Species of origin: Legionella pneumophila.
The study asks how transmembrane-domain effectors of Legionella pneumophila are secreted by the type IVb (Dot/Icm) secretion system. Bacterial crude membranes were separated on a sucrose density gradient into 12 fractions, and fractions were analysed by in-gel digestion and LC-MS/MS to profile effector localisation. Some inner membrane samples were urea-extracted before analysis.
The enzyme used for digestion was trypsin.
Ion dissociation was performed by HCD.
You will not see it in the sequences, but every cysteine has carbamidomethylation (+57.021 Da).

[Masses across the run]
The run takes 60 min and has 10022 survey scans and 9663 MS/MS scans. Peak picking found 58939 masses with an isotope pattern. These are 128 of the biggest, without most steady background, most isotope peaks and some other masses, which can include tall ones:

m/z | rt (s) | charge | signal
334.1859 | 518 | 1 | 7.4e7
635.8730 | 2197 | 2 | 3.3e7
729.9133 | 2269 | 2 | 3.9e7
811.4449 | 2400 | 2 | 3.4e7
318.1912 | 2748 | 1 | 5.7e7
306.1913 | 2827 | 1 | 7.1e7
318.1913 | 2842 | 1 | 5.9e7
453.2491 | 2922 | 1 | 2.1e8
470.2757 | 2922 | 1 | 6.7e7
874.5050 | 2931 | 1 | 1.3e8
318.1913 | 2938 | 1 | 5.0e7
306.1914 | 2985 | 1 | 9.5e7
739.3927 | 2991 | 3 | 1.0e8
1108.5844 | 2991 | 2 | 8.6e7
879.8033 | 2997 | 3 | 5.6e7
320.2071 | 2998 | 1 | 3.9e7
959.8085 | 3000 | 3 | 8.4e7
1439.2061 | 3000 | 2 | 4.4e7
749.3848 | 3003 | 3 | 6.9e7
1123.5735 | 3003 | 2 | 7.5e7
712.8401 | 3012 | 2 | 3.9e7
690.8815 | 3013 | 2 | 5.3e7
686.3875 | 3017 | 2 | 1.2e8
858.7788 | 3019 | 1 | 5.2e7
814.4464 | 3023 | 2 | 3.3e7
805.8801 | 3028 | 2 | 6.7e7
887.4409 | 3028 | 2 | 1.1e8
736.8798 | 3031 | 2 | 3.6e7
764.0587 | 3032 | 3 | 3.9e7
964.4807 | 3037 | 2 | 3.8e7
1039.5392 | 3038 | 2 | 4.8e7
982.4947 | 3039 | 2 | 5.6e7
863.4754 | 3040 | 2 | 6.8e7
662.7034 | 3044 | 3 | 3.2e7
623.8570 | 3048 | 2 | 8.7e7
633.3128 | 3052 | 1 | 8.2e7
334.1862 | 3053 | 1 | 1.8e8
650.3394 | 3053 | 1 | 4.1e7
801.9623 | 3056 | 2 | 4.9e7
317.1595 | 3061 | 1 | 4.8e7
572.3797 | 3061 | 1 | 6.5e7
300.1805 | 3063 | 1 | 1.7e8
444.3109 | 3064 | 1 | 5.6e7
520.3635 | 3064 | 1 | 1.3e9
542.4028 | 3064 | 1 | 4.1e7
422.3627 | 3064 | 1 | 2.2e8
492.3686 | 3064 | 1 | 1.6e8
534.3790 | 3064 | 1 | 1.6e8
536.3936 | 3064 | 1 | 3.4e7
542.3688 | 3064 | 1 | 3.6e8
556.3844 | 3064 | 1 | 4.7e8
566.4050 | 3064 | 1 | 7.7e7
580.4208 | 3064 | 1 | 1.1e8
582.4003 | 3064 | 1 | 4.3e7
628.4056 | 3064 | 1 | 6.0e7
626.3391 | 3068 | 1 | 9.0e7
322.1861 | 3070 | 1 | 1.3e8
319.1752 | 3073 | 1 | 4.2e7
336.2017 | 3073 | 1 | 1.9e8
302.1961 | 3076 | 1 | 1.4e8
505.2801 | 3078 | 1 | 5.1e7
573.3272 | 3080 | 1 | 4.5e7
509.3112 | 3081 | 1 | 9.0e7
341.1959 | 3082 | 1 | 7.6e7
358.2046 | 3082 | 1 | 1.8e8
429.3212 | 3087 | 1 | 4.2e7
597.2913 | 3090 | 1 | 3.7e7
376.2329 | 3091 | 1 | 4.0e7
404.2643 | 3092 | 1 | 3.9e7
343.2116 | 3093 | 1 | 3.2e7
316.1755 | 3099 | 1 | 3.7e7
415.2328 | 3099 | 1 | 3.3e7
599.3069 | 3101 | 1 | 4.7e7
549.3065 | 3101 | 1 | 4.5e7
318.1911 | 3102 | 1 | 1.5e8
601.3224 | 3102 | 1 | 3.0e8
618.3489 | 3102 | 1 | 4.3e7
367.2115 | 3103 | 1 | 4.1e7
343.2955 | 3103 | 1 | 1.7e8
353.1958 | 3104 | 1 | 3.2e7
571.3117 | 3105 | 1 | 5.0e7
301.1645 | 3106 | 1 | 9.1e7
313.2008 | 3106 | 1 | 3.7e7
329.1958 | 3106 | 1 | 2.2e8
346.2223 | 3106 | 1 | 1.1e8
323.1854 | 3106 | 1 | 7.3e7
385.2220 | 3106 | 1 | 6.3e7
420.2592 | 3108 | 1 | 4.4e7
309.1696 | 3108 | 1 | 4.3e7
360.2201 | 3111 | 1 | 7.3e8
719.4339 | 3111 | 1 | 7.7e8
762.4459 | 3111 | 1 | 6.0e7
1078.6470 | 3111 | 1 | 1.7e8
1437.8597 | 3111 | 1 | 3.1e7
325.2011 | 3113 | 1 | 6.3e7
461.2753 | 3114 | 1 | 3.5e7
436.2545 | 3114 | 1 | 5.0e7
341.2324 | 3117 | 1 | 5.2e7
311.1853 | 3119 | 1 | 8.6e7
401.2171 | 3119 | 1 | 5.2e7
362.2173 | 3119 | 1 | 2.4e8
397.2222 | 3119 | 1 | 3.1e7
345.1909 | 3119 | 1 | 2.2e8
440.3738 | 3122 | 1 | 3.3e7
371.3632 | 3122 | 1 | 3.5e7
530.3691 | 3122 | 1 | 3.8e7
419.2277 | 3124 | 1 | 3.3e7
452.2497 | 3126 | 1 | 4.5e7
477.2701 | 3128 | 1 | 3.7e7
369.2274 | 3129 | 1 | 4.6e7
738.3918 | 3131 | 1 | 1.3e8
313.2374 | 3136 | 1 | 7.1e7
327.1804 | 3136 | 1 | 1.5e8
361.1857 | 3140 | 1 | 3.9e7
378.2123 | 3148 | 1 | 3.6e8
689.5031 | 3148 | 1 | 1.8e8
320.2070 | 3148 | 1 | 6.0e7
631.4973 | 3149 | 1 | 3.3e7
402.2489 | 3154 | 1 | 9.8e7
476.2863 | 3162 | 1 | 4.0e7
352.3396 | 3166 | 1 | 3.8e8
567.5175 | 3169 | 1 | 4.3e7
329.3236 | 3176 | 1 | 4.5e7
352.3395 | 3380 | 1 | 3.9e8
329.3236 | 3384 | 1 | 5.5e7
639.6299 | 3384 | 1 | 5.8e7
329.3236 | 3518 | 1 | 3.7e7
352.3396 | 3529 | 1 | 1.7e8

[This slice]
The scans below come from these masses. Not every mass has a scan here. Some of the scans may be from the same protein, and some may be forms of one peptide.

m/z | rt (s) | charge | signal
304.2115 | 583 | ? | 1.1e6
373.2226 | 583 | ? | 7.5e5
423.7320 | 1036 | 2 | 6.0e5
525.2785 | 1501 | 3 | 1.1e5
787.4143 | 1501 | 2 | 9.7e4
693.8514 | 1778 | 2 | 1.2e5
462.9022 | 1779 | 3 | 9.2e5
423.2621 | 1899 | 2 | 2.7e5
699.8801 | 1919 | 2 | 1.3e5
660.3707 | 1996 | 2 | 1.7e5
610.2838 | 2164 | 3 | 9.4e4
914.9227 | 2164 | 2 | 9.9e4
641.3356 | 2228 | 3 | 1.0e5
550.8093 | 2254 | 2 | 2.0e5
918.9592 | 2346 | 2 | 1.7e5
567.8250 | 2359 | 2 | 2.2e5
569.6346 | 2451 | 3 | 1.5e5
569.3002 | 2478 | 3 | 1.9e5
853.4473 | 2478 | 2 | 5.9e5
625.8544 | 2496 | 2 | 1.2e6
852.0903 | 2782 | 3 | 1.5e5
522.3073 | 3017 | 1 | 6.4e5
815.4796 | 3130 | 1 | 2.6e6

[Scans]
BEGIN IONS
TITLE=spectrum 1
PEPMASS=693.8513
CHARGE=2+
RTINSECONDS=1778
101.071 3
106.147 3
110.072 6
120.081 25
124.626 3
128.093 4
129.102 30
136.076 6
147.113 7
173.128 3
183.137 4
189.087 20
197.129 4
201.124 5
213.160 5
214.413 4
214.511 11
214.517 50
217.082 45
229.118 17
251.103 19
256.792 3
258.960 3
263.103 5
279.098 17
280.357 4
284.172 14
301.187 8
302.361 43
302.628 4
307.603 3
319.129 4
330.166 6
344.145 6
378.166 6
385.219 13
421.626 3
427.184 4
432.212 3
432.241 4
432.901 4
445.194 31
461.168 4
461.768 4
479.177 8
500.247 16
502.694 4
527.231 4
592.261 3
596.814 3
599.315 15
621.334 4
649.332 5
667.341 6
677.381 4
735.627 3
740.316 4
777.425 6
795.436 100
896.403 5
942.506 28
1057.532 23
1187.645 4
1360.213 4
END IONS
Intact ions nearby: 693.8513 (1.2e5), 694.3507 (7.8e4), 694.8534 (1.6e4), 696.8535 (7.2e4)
Proposed sequence: TDIDFPVVDTHK, high
From: Carboxymuconolactone decarboxylase family protein (JBJ86_10360, A0AAN5NF55)
Identified fragments:
110.07 H immonium
120.08 F immonium
129.10 y1-H2O
147.11 y1
189.09 a2
197.13 PV internal
201.12 DI-CO internal
217.08 b2
229.12 DI internal
263.10 DF internal
284.17 y2
330.17 b3
344.15 DID internal
385.22 y3
427.18 b4-H2O
445.19 b4
500.25 y4
592.26 b5
599.32 y5
649.33 PVVDTH internal
777.43 y7-H2O
795.44 y7
942.51 y8
1057.53 y9

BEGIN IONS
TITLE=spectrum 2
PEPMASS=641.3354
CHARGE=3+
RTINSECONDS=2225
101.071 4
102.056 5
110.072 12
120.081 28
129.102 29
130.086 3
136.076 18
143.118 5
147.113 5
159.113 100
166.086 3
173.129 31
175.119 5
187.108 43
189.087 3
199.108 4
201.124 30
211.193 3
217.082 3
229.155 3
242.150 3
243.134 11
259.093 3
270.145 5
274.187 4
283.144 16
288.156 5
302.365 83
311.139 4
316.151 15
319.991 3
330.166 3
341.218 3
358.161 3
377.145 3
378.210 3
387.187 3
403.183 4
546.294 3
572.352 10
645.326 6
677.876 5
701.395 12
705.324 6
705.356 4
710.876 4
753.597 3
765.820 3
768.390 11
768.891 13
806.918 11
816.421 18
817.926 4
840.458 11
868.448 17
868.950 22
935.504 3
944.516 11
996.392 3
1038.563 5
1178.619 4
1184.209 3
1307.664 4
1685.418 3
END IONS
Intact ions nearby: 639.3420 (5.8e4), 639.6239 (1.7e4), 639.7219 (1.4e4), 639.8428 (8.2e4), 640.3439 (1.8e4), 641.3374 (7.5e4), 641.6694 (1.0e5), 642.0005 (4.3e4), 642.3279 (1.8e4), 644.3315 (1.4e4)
Proposed sequence: SVTVDIESFKDEGNLIR, high
From: GTPase Era (era, A0AAN5T060)
Identified fragments:
102.06 E immonium
120.08 F immonium
159.11 a2
173.13 VT-CO internal
175.12 y1
187.11 b2
189.09 ES-CO internal
201.12 VT internal
217.08 ES internal
243.13 IE internal
270.15 b3-H2O
288.16 b3
316.15 TVD internal
330.17 IES internal
341.22 NLI internal
358.16 DIE internal
546.29 y9++
572.35 y5
645.33 y11-H2O++
701.40 y6
710.88 y12++
768.39 y13++
768.89 y13++ isotope
816.42 y7
817.93 y14++
868.45 y15++
868.95 y15++ isotope
944.52 y8
1178.62 y10
1307.66 y11

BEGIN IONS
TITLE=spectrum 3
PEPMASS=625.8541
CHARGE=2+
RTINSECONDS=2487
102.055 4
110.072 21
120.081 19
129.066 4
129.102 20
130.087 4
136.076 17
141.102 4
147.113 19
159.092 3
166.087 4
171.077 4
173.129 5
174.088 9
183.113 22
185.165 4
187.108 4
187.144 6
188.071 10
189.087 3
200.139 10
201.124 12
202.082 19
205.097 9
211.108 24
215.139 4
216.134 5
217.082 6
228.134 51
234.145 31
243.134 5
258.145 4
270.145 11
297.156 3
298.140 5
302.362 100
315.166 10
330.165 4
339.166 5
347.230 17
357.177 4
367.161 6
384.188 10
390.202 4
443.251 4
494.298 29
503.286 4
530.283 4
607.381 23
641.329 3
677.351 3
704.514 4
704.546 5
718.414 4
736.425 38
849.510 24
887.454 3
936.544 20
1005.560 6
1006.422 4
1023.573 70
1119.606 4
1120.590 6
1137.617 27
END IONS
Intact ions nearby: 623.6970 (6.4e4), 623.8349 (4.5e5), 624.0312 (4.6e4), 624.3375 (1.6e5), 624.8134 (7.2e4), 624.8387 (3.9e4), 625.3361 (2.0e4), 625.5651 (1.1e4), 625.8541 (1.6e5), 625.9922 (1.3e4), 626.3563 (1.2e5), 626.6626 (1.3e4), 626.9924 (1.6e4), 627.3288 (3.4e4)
Proposed sequence: INSSLELFLSK, high
From: SPOR domain-containing protein (JBJ86_05245, A0AAN5PEV8)
Identified fragments:
102.06 E immonium
120.08 F immonium
129.10 y1-H2O
130.09 y1-NH3
147.11 y1
173.13 SL-CO internal
174.09 NS-CO internal
183.11 SL-H2O internal
200.14 a2
201.12 SL internal
202.08 NS internal
211.11 b2-NH3
215.14 LE-CO internal
216.13 y2-H2O
228.13 b2
234.15 y2
243.13 LE internal
297.16 b3-H2O
298.14 b3-NH3
315.17 b3
330.17 SLE internal
347.23 y3
384.19 b4-H2O
390.20 ELF internal
443.25 SLEL internal
494.30 y4
503.29 y9-H2O++
607.38 y5
718.41 y6-H2O
736.43 y6
849.51 y7
887.45 b8-NH3
936.54 y8
1005.56 y9-H2O
1023.57 y9
1119.61 y10-H2O
1120.59 y10-NH3
1137.62 y10

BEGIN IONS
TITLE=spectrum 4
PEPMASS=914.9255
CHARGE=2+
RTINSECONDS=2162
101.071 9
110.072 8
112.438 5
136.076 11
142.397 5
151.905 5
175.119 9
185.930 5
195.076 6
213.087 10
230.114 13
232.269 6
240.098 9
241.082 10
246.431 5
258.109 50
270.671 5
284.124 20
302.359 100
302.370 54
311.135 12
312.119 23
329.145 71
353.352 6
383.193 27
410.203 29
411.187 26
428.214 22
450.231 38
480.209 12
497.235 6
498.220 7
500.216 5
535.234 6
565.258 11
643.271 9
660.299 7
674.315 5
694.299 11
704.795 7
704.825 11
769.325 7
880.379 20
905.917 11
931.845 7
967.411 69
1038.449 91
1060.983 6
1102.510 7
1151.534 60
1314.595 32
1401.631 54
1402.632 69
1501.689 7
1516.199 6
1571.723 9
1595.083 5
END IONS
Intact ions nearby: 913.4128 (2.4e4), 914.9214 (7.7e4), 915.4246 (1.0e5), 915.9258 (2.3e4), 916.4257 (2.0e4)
Proposed sequence: QEAVSYIASWEDSSTR, high
From: SPOR domain-containing protein (JBJ86_05245, A0AAN5PEV8)
Identified fragments:
101.07 a1
136.08 Y immonium
175.12 y1
230.11 a2
240.10 b2-H2O
241.08 b2-NH3
258.11 b2
311.14 b3-H2O
312.12 b3-NH3
329.15 b3
410.20 b4-H2O
411.19 b4-NH3
428.21 b4
450.23 y4
497.24 b5-H2O
498.22 b5-NH3
565.26 y5
660.30 b6-H2O
694.30 y6
880.38 y7
905.92 precursor-H2O++
967.41 y8
1038.45 y9
1151.53 y10
1314.60 y11
1401.63 y12
1402.63 y12 isotope
1571.72 y14

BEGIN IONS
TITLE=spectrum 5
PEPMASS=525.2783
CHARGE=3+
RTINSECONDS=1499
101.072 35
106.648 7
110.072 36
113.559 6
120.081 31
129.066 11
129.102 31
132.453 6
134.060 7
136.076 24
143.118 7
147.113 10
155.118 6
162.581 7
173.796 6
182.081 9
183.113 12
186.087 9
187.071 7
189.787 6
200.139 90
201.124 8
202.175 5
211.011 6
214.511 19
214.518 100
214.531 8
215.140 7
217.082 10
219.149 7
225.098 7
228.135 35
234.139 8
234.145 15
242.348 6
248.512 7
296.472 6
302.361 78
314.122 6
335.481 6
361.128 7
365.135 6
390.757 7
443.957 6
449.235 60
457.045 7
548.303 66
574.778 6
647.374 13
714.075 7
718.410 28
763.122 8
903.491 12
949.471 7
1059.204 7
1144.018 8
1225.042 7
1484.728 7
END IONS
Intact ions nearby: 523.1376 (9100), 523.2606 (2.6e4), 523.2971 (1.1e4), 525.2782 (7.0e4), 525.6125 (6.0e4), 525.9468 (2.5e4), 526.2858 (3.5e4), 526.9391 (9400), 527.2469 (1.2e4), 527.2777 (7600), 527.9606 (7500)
Proposed sequence: NISEQVGQAVVSQSK, high
From: SPOR domain-containing protein (JBJ86_05245, A0AAN5PEV8)
Identified fragments:
101.07 Q immonium
129.10 y1-H2O
147.11 y1
200.14 a2
228.14 b2
234.15 y2
449.24 y4
548.30 y5
647.37 y6
718.41 y7
903.49 y9

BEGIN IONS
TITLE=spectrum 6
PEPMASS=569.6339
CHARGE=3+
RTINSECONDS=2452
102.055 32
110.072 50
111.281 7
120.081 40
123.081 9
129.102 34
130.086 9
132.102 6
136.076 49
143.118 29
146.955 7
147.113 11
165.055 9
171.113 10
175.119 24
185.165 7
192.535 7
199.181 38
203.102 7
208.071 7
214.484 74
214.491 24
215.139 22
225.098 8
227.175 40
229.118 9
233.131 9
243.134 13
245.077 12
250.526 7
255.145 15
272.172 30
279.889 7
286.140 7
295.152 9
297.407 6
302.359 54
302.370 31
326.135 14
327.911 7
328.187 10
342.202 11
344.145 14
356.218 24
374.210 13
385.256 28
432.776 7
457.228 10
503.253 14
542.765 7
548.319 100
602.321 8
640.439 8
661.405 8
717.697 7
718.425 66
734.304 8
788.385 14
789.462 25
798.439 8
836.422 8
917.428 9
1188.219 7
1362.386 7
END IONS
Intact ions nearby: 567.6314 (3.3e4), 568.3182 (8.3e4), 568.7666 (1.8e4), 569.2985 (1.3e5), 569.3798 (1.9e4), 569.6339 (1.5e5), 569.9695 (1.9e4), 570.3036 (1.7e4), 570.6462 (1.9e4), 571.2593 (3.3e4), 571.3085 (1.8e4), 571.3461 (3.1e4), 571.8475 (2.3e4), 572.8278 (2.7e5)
Proposed sequence: M[+15.9949]IIEVADEAGIYIPR as its M+1 isotope, high
From: NADH-quinone oxidoreductase (JBJ86_04390, A0AAN5PEI8)
Identified fragments:
102.06 E immonium
136.08 Y immonium
175.12 y1
233.13 a2
255.15 y2-NH3
272.17 y2
286.14 VAD internal
342.20 IEV internal
356.22 IIE internal
374.21 b3
385.26 y3
503.25 b4
548.32 y4
602.32 b5
661.41 y5
718.43 y6
788.39 b7
789.46 y7
917.43 b8

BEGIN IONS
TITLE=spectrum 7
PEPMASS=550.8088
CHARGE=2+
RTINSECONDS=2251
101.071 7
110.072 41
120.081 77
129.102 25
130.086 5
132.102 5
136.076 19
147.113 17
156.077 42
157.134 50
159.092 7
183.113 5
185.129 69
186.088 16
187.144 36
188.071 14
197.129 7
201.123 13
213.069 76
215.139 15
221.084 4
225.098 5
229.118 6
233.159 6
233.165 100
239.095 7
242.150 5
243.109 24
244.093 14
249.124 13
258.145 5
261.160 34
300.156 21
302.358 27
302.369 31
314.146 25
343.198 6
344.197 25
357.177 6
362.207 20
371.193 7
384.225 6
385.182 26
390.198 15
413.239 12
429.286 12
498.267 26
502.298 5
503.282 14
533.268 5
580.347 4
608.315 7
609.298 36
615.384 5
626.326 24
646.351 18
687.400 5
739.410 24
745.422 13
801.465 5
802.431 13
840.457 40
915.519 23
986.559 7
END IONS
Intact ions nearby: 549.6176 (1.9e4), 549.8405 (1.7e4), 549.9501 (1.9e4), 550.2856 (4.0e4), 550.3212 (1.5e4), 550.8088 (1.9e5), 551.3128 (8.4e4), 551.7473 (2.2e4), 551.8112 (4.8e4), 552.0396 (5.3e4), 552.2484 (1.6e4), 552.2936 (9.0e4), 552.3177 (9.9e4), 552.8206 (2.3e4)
Proposed sequence: LFTIQLAASH, high
From: SPOR domain-containing protein (JBJ86_05245, A0AAN5PEV8)
Identified fragments:
101.07 Q immonium
110.07 H immonium
120.08 F immonium
156.08 y1
157.13 LA-CO internal
185.13 LA internal
187.14 TI-CO internal
197.13 TI-H2O internal
215.14 TI internal
225.10 y2-H2O
233.17 a2
242.15 IQ internal
243.11 y2
249.12 FT internal
261.16 b2
314.15 y3
343.20 TIQ internal
344.20 b3-H2O
362.21 b3
384.23 QLAA internal
385.18 y4
498.27 y5
608.32 y6-H2O
609.30 y6-NH3
626.33 y6
739.41 y7
840.46 y8

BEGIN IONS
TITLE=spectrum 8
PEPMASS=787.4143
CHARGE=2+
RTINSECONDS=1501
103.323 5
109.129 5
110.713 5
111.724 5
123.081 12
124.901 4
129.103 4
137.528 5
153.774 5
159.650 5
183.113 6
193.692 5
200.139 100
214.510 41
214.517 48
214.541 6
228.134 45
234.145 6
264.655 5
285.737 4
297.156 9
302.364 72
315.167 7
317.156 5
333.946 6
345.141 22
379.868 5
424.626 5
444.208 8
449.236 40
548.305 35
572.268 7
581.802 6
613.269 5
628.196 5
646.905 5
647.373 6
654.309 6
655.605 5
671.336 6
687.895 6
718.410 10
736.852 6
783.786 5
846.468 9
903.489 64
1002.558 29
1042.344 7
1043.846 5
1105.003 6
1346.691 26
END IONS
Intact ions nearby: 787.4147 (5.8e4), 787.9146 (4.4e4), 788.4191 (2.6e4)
Same neutral mass as scan 5, at another charge and at about the same time. Shared peaks include scan 5's b2, y2, y4, y5, y6, y7 and y9.
Proposed sequence: NISEQVGQAVVSQSK, high
From: SPOR domain-containing protein (JBJ86_05245, A0AAN5PEV8)
Identified fragments:
129.10 y1-H2O
200.14 a2
228.13 b2
234.15 y2
297.16 b3-H2O
315.17 b3
345.14 SEQ internal
444.21 b4
449.24 y4
548.31 y5
572.27 b5
647.37 y6
654.31 b6-NH3
671.34 b6
718.41 y7
846.47 y8
903.49 y9
1002.56 y10
1346.69 y13

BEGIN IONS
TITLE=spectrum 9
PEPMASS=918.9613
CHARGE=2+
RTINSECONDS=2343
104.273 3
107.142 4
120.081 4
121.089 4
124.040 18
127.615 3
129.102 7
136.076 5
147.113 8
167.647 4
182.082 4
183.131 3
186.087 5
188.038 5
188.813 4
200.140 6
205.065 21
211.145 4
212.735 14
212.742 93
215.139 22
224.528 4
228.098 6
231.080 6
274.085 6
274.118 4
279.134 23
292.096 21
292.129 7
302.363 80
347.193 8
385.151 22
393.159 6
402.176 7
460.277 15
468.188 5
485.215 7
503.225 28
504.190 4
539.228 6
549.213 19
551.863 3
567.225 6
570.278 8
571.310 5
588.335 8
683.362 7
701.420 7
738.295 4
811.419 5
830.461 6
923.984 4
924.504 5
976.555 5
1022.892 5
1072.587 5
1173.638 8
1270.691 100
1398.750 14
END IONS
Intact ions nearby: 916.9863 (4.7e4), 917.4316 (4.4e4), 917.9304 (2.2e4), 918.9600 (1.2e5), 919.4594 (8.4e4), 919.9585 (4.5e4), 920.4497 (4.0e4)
Proposed sequence: GM[+15.9949]SFGAPTELEIQLAEK, high
From: Glutamate-1-semialdehyde 2,1-aminomutase (hemL, Q5ZVA6)
Identified fragments:
120.08 F immonium
129.10 y1-H2O
147.11 y1
205.07 b2
228.10 b3-CH4SO
274.09 b3-H2O
274.12 SFG-H2O internal
292.10 b3
292.13 SFG internal
347.19 y3
460.28 y4
503.23 b6-CH4SO
539.23 a6
549.21 b6-H2O
567.23 b6
570.28 PTELE internal
571.31 y5-NH3
588.34 y5
683.36 PTELEI internal
701.42 y6
830.46 y7
1072.59 y9
1173.64 y10
1270.69 y11
1398.75 y13

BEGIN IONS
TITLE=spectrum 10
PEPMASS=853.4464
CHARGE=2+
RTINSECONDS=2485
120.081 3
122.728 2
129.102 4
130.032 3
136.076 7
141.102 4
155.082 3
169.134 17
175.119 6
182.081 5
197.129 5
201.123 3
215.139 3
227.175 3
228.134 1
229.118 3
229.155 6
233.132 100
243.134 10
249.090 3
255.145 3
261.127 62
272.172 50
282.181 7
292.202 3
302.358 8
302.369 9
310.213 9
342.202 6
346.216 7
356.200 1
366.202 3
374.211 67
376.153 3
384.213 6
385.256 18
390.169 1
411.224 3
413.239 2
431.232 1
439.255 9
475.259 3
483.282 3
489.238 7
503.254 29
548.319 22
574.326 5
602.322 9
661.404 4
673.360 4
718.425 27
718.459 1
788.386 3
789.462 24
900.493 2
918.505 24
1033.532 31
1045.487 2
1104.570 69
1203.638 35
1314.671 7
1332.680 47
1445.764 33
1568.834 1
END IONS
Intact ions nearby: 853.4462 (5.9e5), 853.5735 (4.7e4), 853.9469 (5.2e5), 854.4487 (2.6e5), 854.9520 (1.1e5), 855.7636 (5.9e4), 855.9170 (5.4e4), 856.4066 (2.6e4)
Proposed sequence: M[+15.9949]IIEVADEAGIYIPR, high
From: NADH-quinone oxidoreductase (JBJ86_04390, A0AAN5PEI8)
Identified fragments:
136.08 Y immonium
175.12 y1
197.13 b2-CH4SO
201.12 EV-CO internal
215.14 IE-CO internal
227.18 II internal
229.12 EV internal
233.13 a2
243.13 IE internal
255.15 y2-NH3
261.13 b2
272.17 y2
310.21 b3-CH4SO
342.20 IEV internal
346.22 a3
356.20 b3-H2O
374.21 b3
385.26 y3
413.24 IEVA internal
439.26 b4-CH4SO
475.26 a4
503.25 b4
548.32 y4
574.33 a5
602.32 b5
661.40 y5
673.36 b6
718.43 y6
788.39 b7
789.46 y7
900.49 y8-H2O
918.51 y8
1033.53 y9
1045.49 b10
1104.57 y10
1203.64 y11
1314.67 y12-H2O
1332.68 y12
1445.76 y13

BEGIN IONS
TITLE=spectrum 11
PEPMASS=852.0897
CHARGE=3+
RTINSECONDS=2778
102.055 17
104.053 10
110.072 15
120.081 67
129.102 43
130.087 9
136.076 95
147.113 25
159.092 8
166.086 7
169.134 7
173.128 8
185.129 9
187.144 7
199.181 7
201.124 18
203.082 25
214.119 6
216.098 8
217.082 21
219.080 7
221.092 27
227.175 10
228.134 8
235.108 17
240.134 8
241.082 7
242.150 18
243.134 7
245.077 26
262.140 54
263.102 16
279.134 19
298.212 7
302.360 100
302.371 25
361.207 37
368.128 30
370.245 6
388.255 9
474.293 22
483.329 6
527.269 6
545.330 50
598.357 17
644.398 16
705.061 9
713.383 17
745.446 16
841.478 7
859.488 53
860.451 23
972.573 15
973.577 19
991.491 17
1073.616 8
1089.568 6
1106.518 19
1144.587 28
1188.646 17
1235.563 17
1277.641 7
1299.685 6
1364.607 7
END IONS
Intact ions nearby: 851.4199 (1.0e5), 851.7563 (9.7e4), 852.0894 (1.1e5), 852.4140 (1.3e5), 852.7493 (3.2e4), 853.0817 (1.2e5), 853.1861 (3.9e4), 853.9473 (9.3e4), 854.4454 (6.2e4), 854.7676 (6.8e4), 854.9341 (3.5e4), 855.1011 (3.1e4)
Proposed sequence: KQILDDFMDEEDTLNTVAIVDK as its M+2 isotope, high
From: SPOR domain-containing protein (JBJ86_05245, A0AAN5PEV8)
Identified fragments:
102.06 E immonium
104.05 M immonium
120.08 b2-H2O++
129.10 y1-H2O
130.09 y1-NH3
147.11 y1
173.13 TV-CO internal
185.13 AI internal
199.18 IL-CO internal
201.12 TV internal
216.10 NT internal
217.08 DT internal
227.18 IL internal
228.13 LN internal
235.11 DF-CO internal
240.13 b2-NH3
242.15 QI internal
245.08 DE internal
262.14 y2
263.10 DF internal
361.21 y3
370.25 b3
474.29 y4
483.33 b4
545.33 y5
598.36 b5
644.40 y6
713.38 b6
745.45 y7
841.48 y8-H2O
859.49 y8
860.45 b7
972.57 y9
973.58 y9 isotope
991.49 b8
1073.62 y10
1106.52 b9
1188.65 y11
1235.56 b10
1299.69 y12-H2O
1364.61 b11

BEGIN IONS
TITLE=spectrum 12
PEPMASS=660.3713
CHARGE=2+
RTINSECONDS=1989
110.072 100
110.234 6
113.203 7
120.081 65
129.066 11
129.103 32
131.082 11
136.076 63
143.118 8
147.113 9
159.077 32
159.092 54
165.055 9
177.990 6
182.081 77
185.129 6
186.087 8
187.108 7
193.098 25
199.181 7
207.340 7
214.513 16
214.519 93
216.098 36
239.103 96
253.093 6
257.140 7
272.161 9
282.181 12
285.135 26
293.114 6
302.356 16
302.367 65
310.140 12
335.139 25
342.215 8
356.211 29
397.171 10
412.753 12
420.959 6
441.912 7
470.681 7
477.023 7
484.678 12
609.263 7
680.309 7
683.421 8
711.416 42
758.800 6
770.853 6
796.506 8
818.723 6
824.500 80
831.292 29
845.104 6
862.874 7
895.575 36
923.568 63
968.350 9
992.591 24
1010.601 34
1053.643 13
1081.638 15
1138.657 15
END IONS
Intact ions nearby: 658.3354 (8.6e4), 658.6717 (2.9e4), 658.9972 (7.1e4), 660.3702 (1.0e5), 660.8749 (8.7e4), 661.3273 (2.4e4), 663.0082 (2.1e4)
Proposed sequence: LREQIALVSAGY, high
From: Carboxymuconolactone decarboxylase family protein (JBJ86_10360, A0AAN5NF55)
Identified fragments:
136.08 Y immonium
182.08 y1
216.10 SAG internal
239.10 y2
310.14 y3
356.21 b6++
397.17 y4
412.75 b7++
683.42 a6
711.42 b6
796.51 a7
824.50 b7
895.58 a8
923.57 b8
992.59 b9-H2O
1010.60 b9
1053.64 a10
1081.64 b10
1138.66 b11

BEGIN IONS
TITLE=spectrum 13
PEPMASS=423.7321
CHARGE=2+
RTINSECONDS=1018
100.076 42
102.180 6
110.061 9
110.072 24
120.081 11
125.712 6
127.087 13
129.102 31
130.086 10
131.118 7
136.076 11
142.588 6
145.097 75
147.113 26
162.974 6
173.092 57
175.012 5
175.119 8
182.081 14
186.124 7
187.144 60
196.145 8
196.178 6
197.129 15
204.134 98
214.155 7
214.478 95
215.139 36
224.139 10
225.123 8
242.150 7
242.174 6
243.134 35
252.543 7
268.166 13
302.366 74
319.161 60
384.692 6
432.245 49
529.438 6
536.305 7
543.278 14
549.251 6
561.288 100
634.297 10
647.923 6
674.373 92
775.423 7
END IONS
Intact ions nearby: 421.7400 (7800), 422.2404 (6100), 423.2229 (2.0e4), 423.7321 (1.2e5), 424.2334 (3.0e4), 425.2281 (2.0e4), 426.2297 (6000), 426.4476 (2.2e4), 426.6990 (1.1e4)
Proposed sequence: ATIEIDGK, high
From: NADH-quinone oxidoreductase (JBJ86_04390, A0AAN5PEI8)
Identified fragments:
129.10 y1-H2O
130.09 y1-NH3
145.10 a2
147.11 y1
173.09 b2
186.12 y2-H2O
187.14 TI-CO internal
197.13 TI-H2O internal
204.13 y2
215.14 TI internal
225.12 IE-H2O internal
243.13 IE internal
268.17 b3-H2O
319.16 y3
432.25 y4
543.28 y5-H2O
561.29 y5
674.37 y6
775.42 y7

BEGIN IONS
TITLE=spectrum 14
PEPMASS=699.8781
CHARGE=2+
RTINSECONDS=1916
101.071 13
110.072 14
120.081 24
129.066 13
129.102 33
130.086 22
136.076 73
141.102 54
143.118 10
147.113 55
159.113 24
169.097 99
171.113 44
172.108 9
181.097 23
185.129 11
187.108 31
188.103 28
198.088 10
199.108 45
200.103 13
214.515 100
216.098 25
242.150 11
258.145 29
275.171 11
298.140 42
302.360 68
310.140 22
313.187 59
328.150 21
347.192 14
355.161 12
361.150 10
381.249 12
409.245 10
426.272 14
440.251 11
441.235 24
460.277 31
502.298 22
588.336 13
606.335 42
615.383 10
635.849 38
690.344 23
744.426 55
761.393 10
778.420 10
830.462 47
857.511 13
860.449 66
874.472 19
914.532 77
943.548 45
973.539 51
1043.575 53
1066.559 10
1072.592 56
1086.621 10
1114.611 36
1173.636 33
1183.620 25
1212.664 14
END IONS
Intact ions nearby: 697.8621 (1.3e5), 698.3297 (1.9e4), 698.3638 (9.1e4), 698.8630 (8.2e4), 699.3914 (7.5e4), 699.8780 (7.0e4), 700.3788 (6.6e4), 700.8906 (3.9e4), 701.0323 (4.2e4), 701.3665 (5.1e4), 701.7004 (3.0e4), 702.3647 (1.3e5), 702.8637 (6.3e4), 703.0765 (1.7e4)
Against scan 9, this peptide measures about 438.17 Da lighter. The peaks in common include that scan's y1, y3, y4, y5, y7, y9 and y10.
Proposed sequence: GAPTELEIQLAEK, high
From: Glutamate-1-semialdehyde 2,1-aminomutase (hemL, Q5ZVA6)
Identified fragments:
101.07 a2
129.07 b2
129.10 y1-H2O
130.09 y1-NH3
147.11 y1
258.15 y2-H2O
310.14 PTE-H2O internal
313.19 QLA internal
328.15 PTE internal
347.19 y3
426.27 IQLA internal
441.24 PTEL internal
460.28 y4
588.34 y5
635.85 y11++
830.46 y7
943.55 y8
1072.59 y9
1173.64 y10

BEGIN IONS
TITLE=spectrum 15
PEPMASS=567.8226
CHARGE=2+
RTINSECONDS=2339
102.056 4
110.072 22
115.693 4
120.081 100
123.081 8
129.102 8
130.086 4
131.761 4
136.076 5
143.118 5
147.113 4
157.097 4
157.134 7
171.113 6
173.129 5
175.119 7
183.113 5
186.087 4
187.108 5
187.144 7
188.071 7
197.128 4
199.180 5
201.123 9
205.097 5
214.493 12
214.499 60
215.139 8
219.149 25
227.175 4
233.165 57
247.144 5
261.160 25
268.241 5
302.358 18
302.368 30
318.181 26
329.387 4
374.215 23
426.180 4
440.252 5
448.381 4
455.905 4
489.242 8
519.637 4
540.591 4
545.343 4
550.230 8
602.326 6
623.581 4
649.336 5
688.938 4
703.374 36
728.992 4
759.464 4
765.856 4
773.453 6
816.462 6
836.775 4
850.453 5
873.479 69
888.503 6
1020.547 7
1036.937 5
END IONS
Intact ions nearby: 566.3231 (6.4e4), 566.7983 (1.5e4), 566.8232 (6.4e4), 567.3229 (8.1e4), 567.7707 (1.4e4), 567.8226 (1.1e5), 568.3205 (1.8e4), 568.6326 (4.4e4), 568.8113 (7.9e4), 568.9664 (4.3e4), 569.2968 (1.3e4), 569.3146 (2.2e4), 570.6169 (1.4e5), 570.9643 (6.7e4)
Proposed sequence: LFGLTIDAQR as its M+1 isotope, high
From: Putative phosphoenolpyruvate synthase regulatory protein (lpg1528, Q5ZVB2) (or a close relative)
Identified fragments:
120.08 F immonium
143.12 GL-CO internal
171.11 GL internal
175.12 y1
187.14 LT-CO internal
197.13 LT-H2O internal
205.10 FG internal
215.14 LT internal
233.17 a2
261.16 b2
318.18 b3
374.22 y3
489.24 y4
602.33 y5
703.37 y6
816.46 y7
873.48 y8
1020.55 y9

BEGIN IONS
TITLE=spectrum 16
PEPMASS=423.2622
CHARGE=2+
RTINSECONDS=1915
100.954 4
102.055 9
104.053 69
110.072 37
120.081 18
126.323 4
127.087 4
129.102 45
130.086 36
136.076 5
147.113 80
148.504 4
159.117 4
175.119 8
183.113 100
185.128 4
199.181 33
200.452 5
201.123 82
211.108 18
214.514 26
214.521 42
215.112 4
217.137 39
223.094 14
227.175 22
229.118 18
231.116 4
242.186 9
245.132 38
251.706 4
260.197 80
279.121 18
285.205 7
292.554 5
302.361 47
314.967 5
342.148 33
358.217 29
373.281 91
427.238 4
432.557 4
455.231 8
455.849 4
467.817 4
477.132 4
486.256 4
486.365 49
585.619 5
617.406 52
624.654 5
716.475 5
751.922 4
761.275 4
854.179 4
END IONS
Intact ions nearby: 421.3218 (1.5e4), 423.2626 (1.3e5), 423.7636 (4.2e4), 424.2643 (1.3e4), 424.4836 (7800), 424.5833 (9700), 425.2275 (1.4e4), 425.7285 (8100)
Proposed sequence: EVMIIIK, high
From: SPOR domain-containing protein (JBJ86_05245, A0AAN5PEV8)
Identified fragments:
102.06 a1
104.05 M immonium
129.10 y1-H2O
130.09 y1-NH3
147.11 y1
199.18 II-CO internal
201.12 a2
211.11 b2-H2O
217.14 MI-CO internal
227.18 II internal
229.12 b2
231.12 VM internal
242.19 y2-H2O
245.13 MI internal
260.20 y2
342.15 b3-H2O
358.22 MII internal
373.28 y3
455.23 b4-H2O
486.37 y4
617.41 y5
716.48 y6

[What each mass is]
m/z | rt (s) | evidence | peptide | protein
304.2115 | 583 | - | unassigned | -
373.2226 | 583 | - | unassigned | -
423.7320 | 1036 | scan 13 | ATIEIDGK | NADH-quinone oxidoreductase (A0AAN5PEI8)
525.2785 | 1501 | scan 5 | NISEQVGQAVVSQSK | SPOR domain-containing protein (A0AAN5PEV8)
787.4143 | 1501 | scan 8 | NISEQVGQAVVSQSK | SPOR domain-containing protein (A0AAN5PEV8)
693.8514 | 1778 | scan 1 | TDIDFPVVDTHK | Carboxymuconolactone decarboxylase family protein (A0AAN5NF55)
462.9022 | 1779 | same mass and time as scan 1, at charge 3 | TDIDFPVVDTHK | Carboxymuconolactone decarboxylase family protein (A0AAN5NF55)
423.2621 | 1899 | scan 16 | EVMIIIK | SPOR domain-containing protein (A0AAN5PEV8)
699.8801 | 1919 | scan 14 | GAPTELEIQLAEK | hemL
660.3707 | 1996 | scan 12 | LREQIALVSAGY | Carboxymuconolactone decarboxylase family protein (A0AAN5NF55)
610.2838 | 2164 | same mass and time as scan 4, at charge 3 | QEAVSYIASWEDSSTR | SPOR domain-containing protein (A0AAN5PEV8)
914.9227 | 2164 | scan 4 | QEAVSYIASWEDSSTR | SPOR domain-containing protein (A0AAN5PEV8)
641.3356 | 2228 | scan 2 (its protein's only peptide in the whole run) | SVTVDIESFKDEGNLIR | era (rests on one peptide)
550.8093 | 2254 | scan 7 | LFTIQLAASH | SPOR domain-containing protein (A0AAN5PEV8)
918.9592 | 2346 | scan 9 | GM[+15.9949]SFGAPTELEIQLAEK | hemL
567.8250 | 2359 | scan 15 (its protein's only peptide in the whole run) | LFGLTIDAQR as its M+1 isotope | lpg1528 (or a close relative) (rests on one peptide)
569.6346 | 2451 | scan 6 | M[+15.9949]IIEVADEAGIYIPR as its M+1 isotope | NADH-quinone oxidoreductase (A0AAN5PEI8)
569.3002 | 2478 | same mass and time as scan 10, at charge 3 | M[+15.9949]IIEVADEAGIYIPR | NADH-quinone oxidoreductase (A0AAN5PEI8)
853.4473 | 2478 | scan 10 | M[+15.9949]IIEVADEAGIYIPR | NADH-quinone oxidoreductase (A0AAN5PEI8)
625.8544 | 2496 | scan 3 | INSSLELFLSK | SPOR domain-containing protein (A0AAN5PEV8)
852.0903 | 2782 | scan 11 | KQILDDFMDEEDTLNTVAIVDK as its M+2 isotope | SPOR domain-containing protein (A0AAN5PEV8)
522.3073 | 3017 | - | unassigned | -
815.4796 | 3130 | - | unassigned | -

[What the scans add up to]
- Scans 1 and 12: 2 peptides of Carboxymuconolactone decarboxylase family protein (JBJ86_10360, A0AAN5NF55). These scans cover residues 63-74 and 168-179 of its 184 residues.
- Scans 3, 4, 5, 7, 8, 11 and 16: 6 peptides of SPOR domain-containing protein (JBJ86_05245, A0AAN5PEV8). These scans cover residues 132-138, 222-232, 305-320, 330-351, 362-376 and 402-411 of its 483 residues.
- Scans 6, 10 and 13: 2 peptides of NADH-quinone oxidoreductase (JBJ86_04390, A0AAN5PEI8). These scans cover residues 2-9 and 18-32 of its 783 residues.
- Scans 9 and 14: 2 peptides of Glutamate-1-semialdehyde 2,1-aminomutase (hemL, Q5ZVA6). These scans cover residues 82-98 of its 429 residues.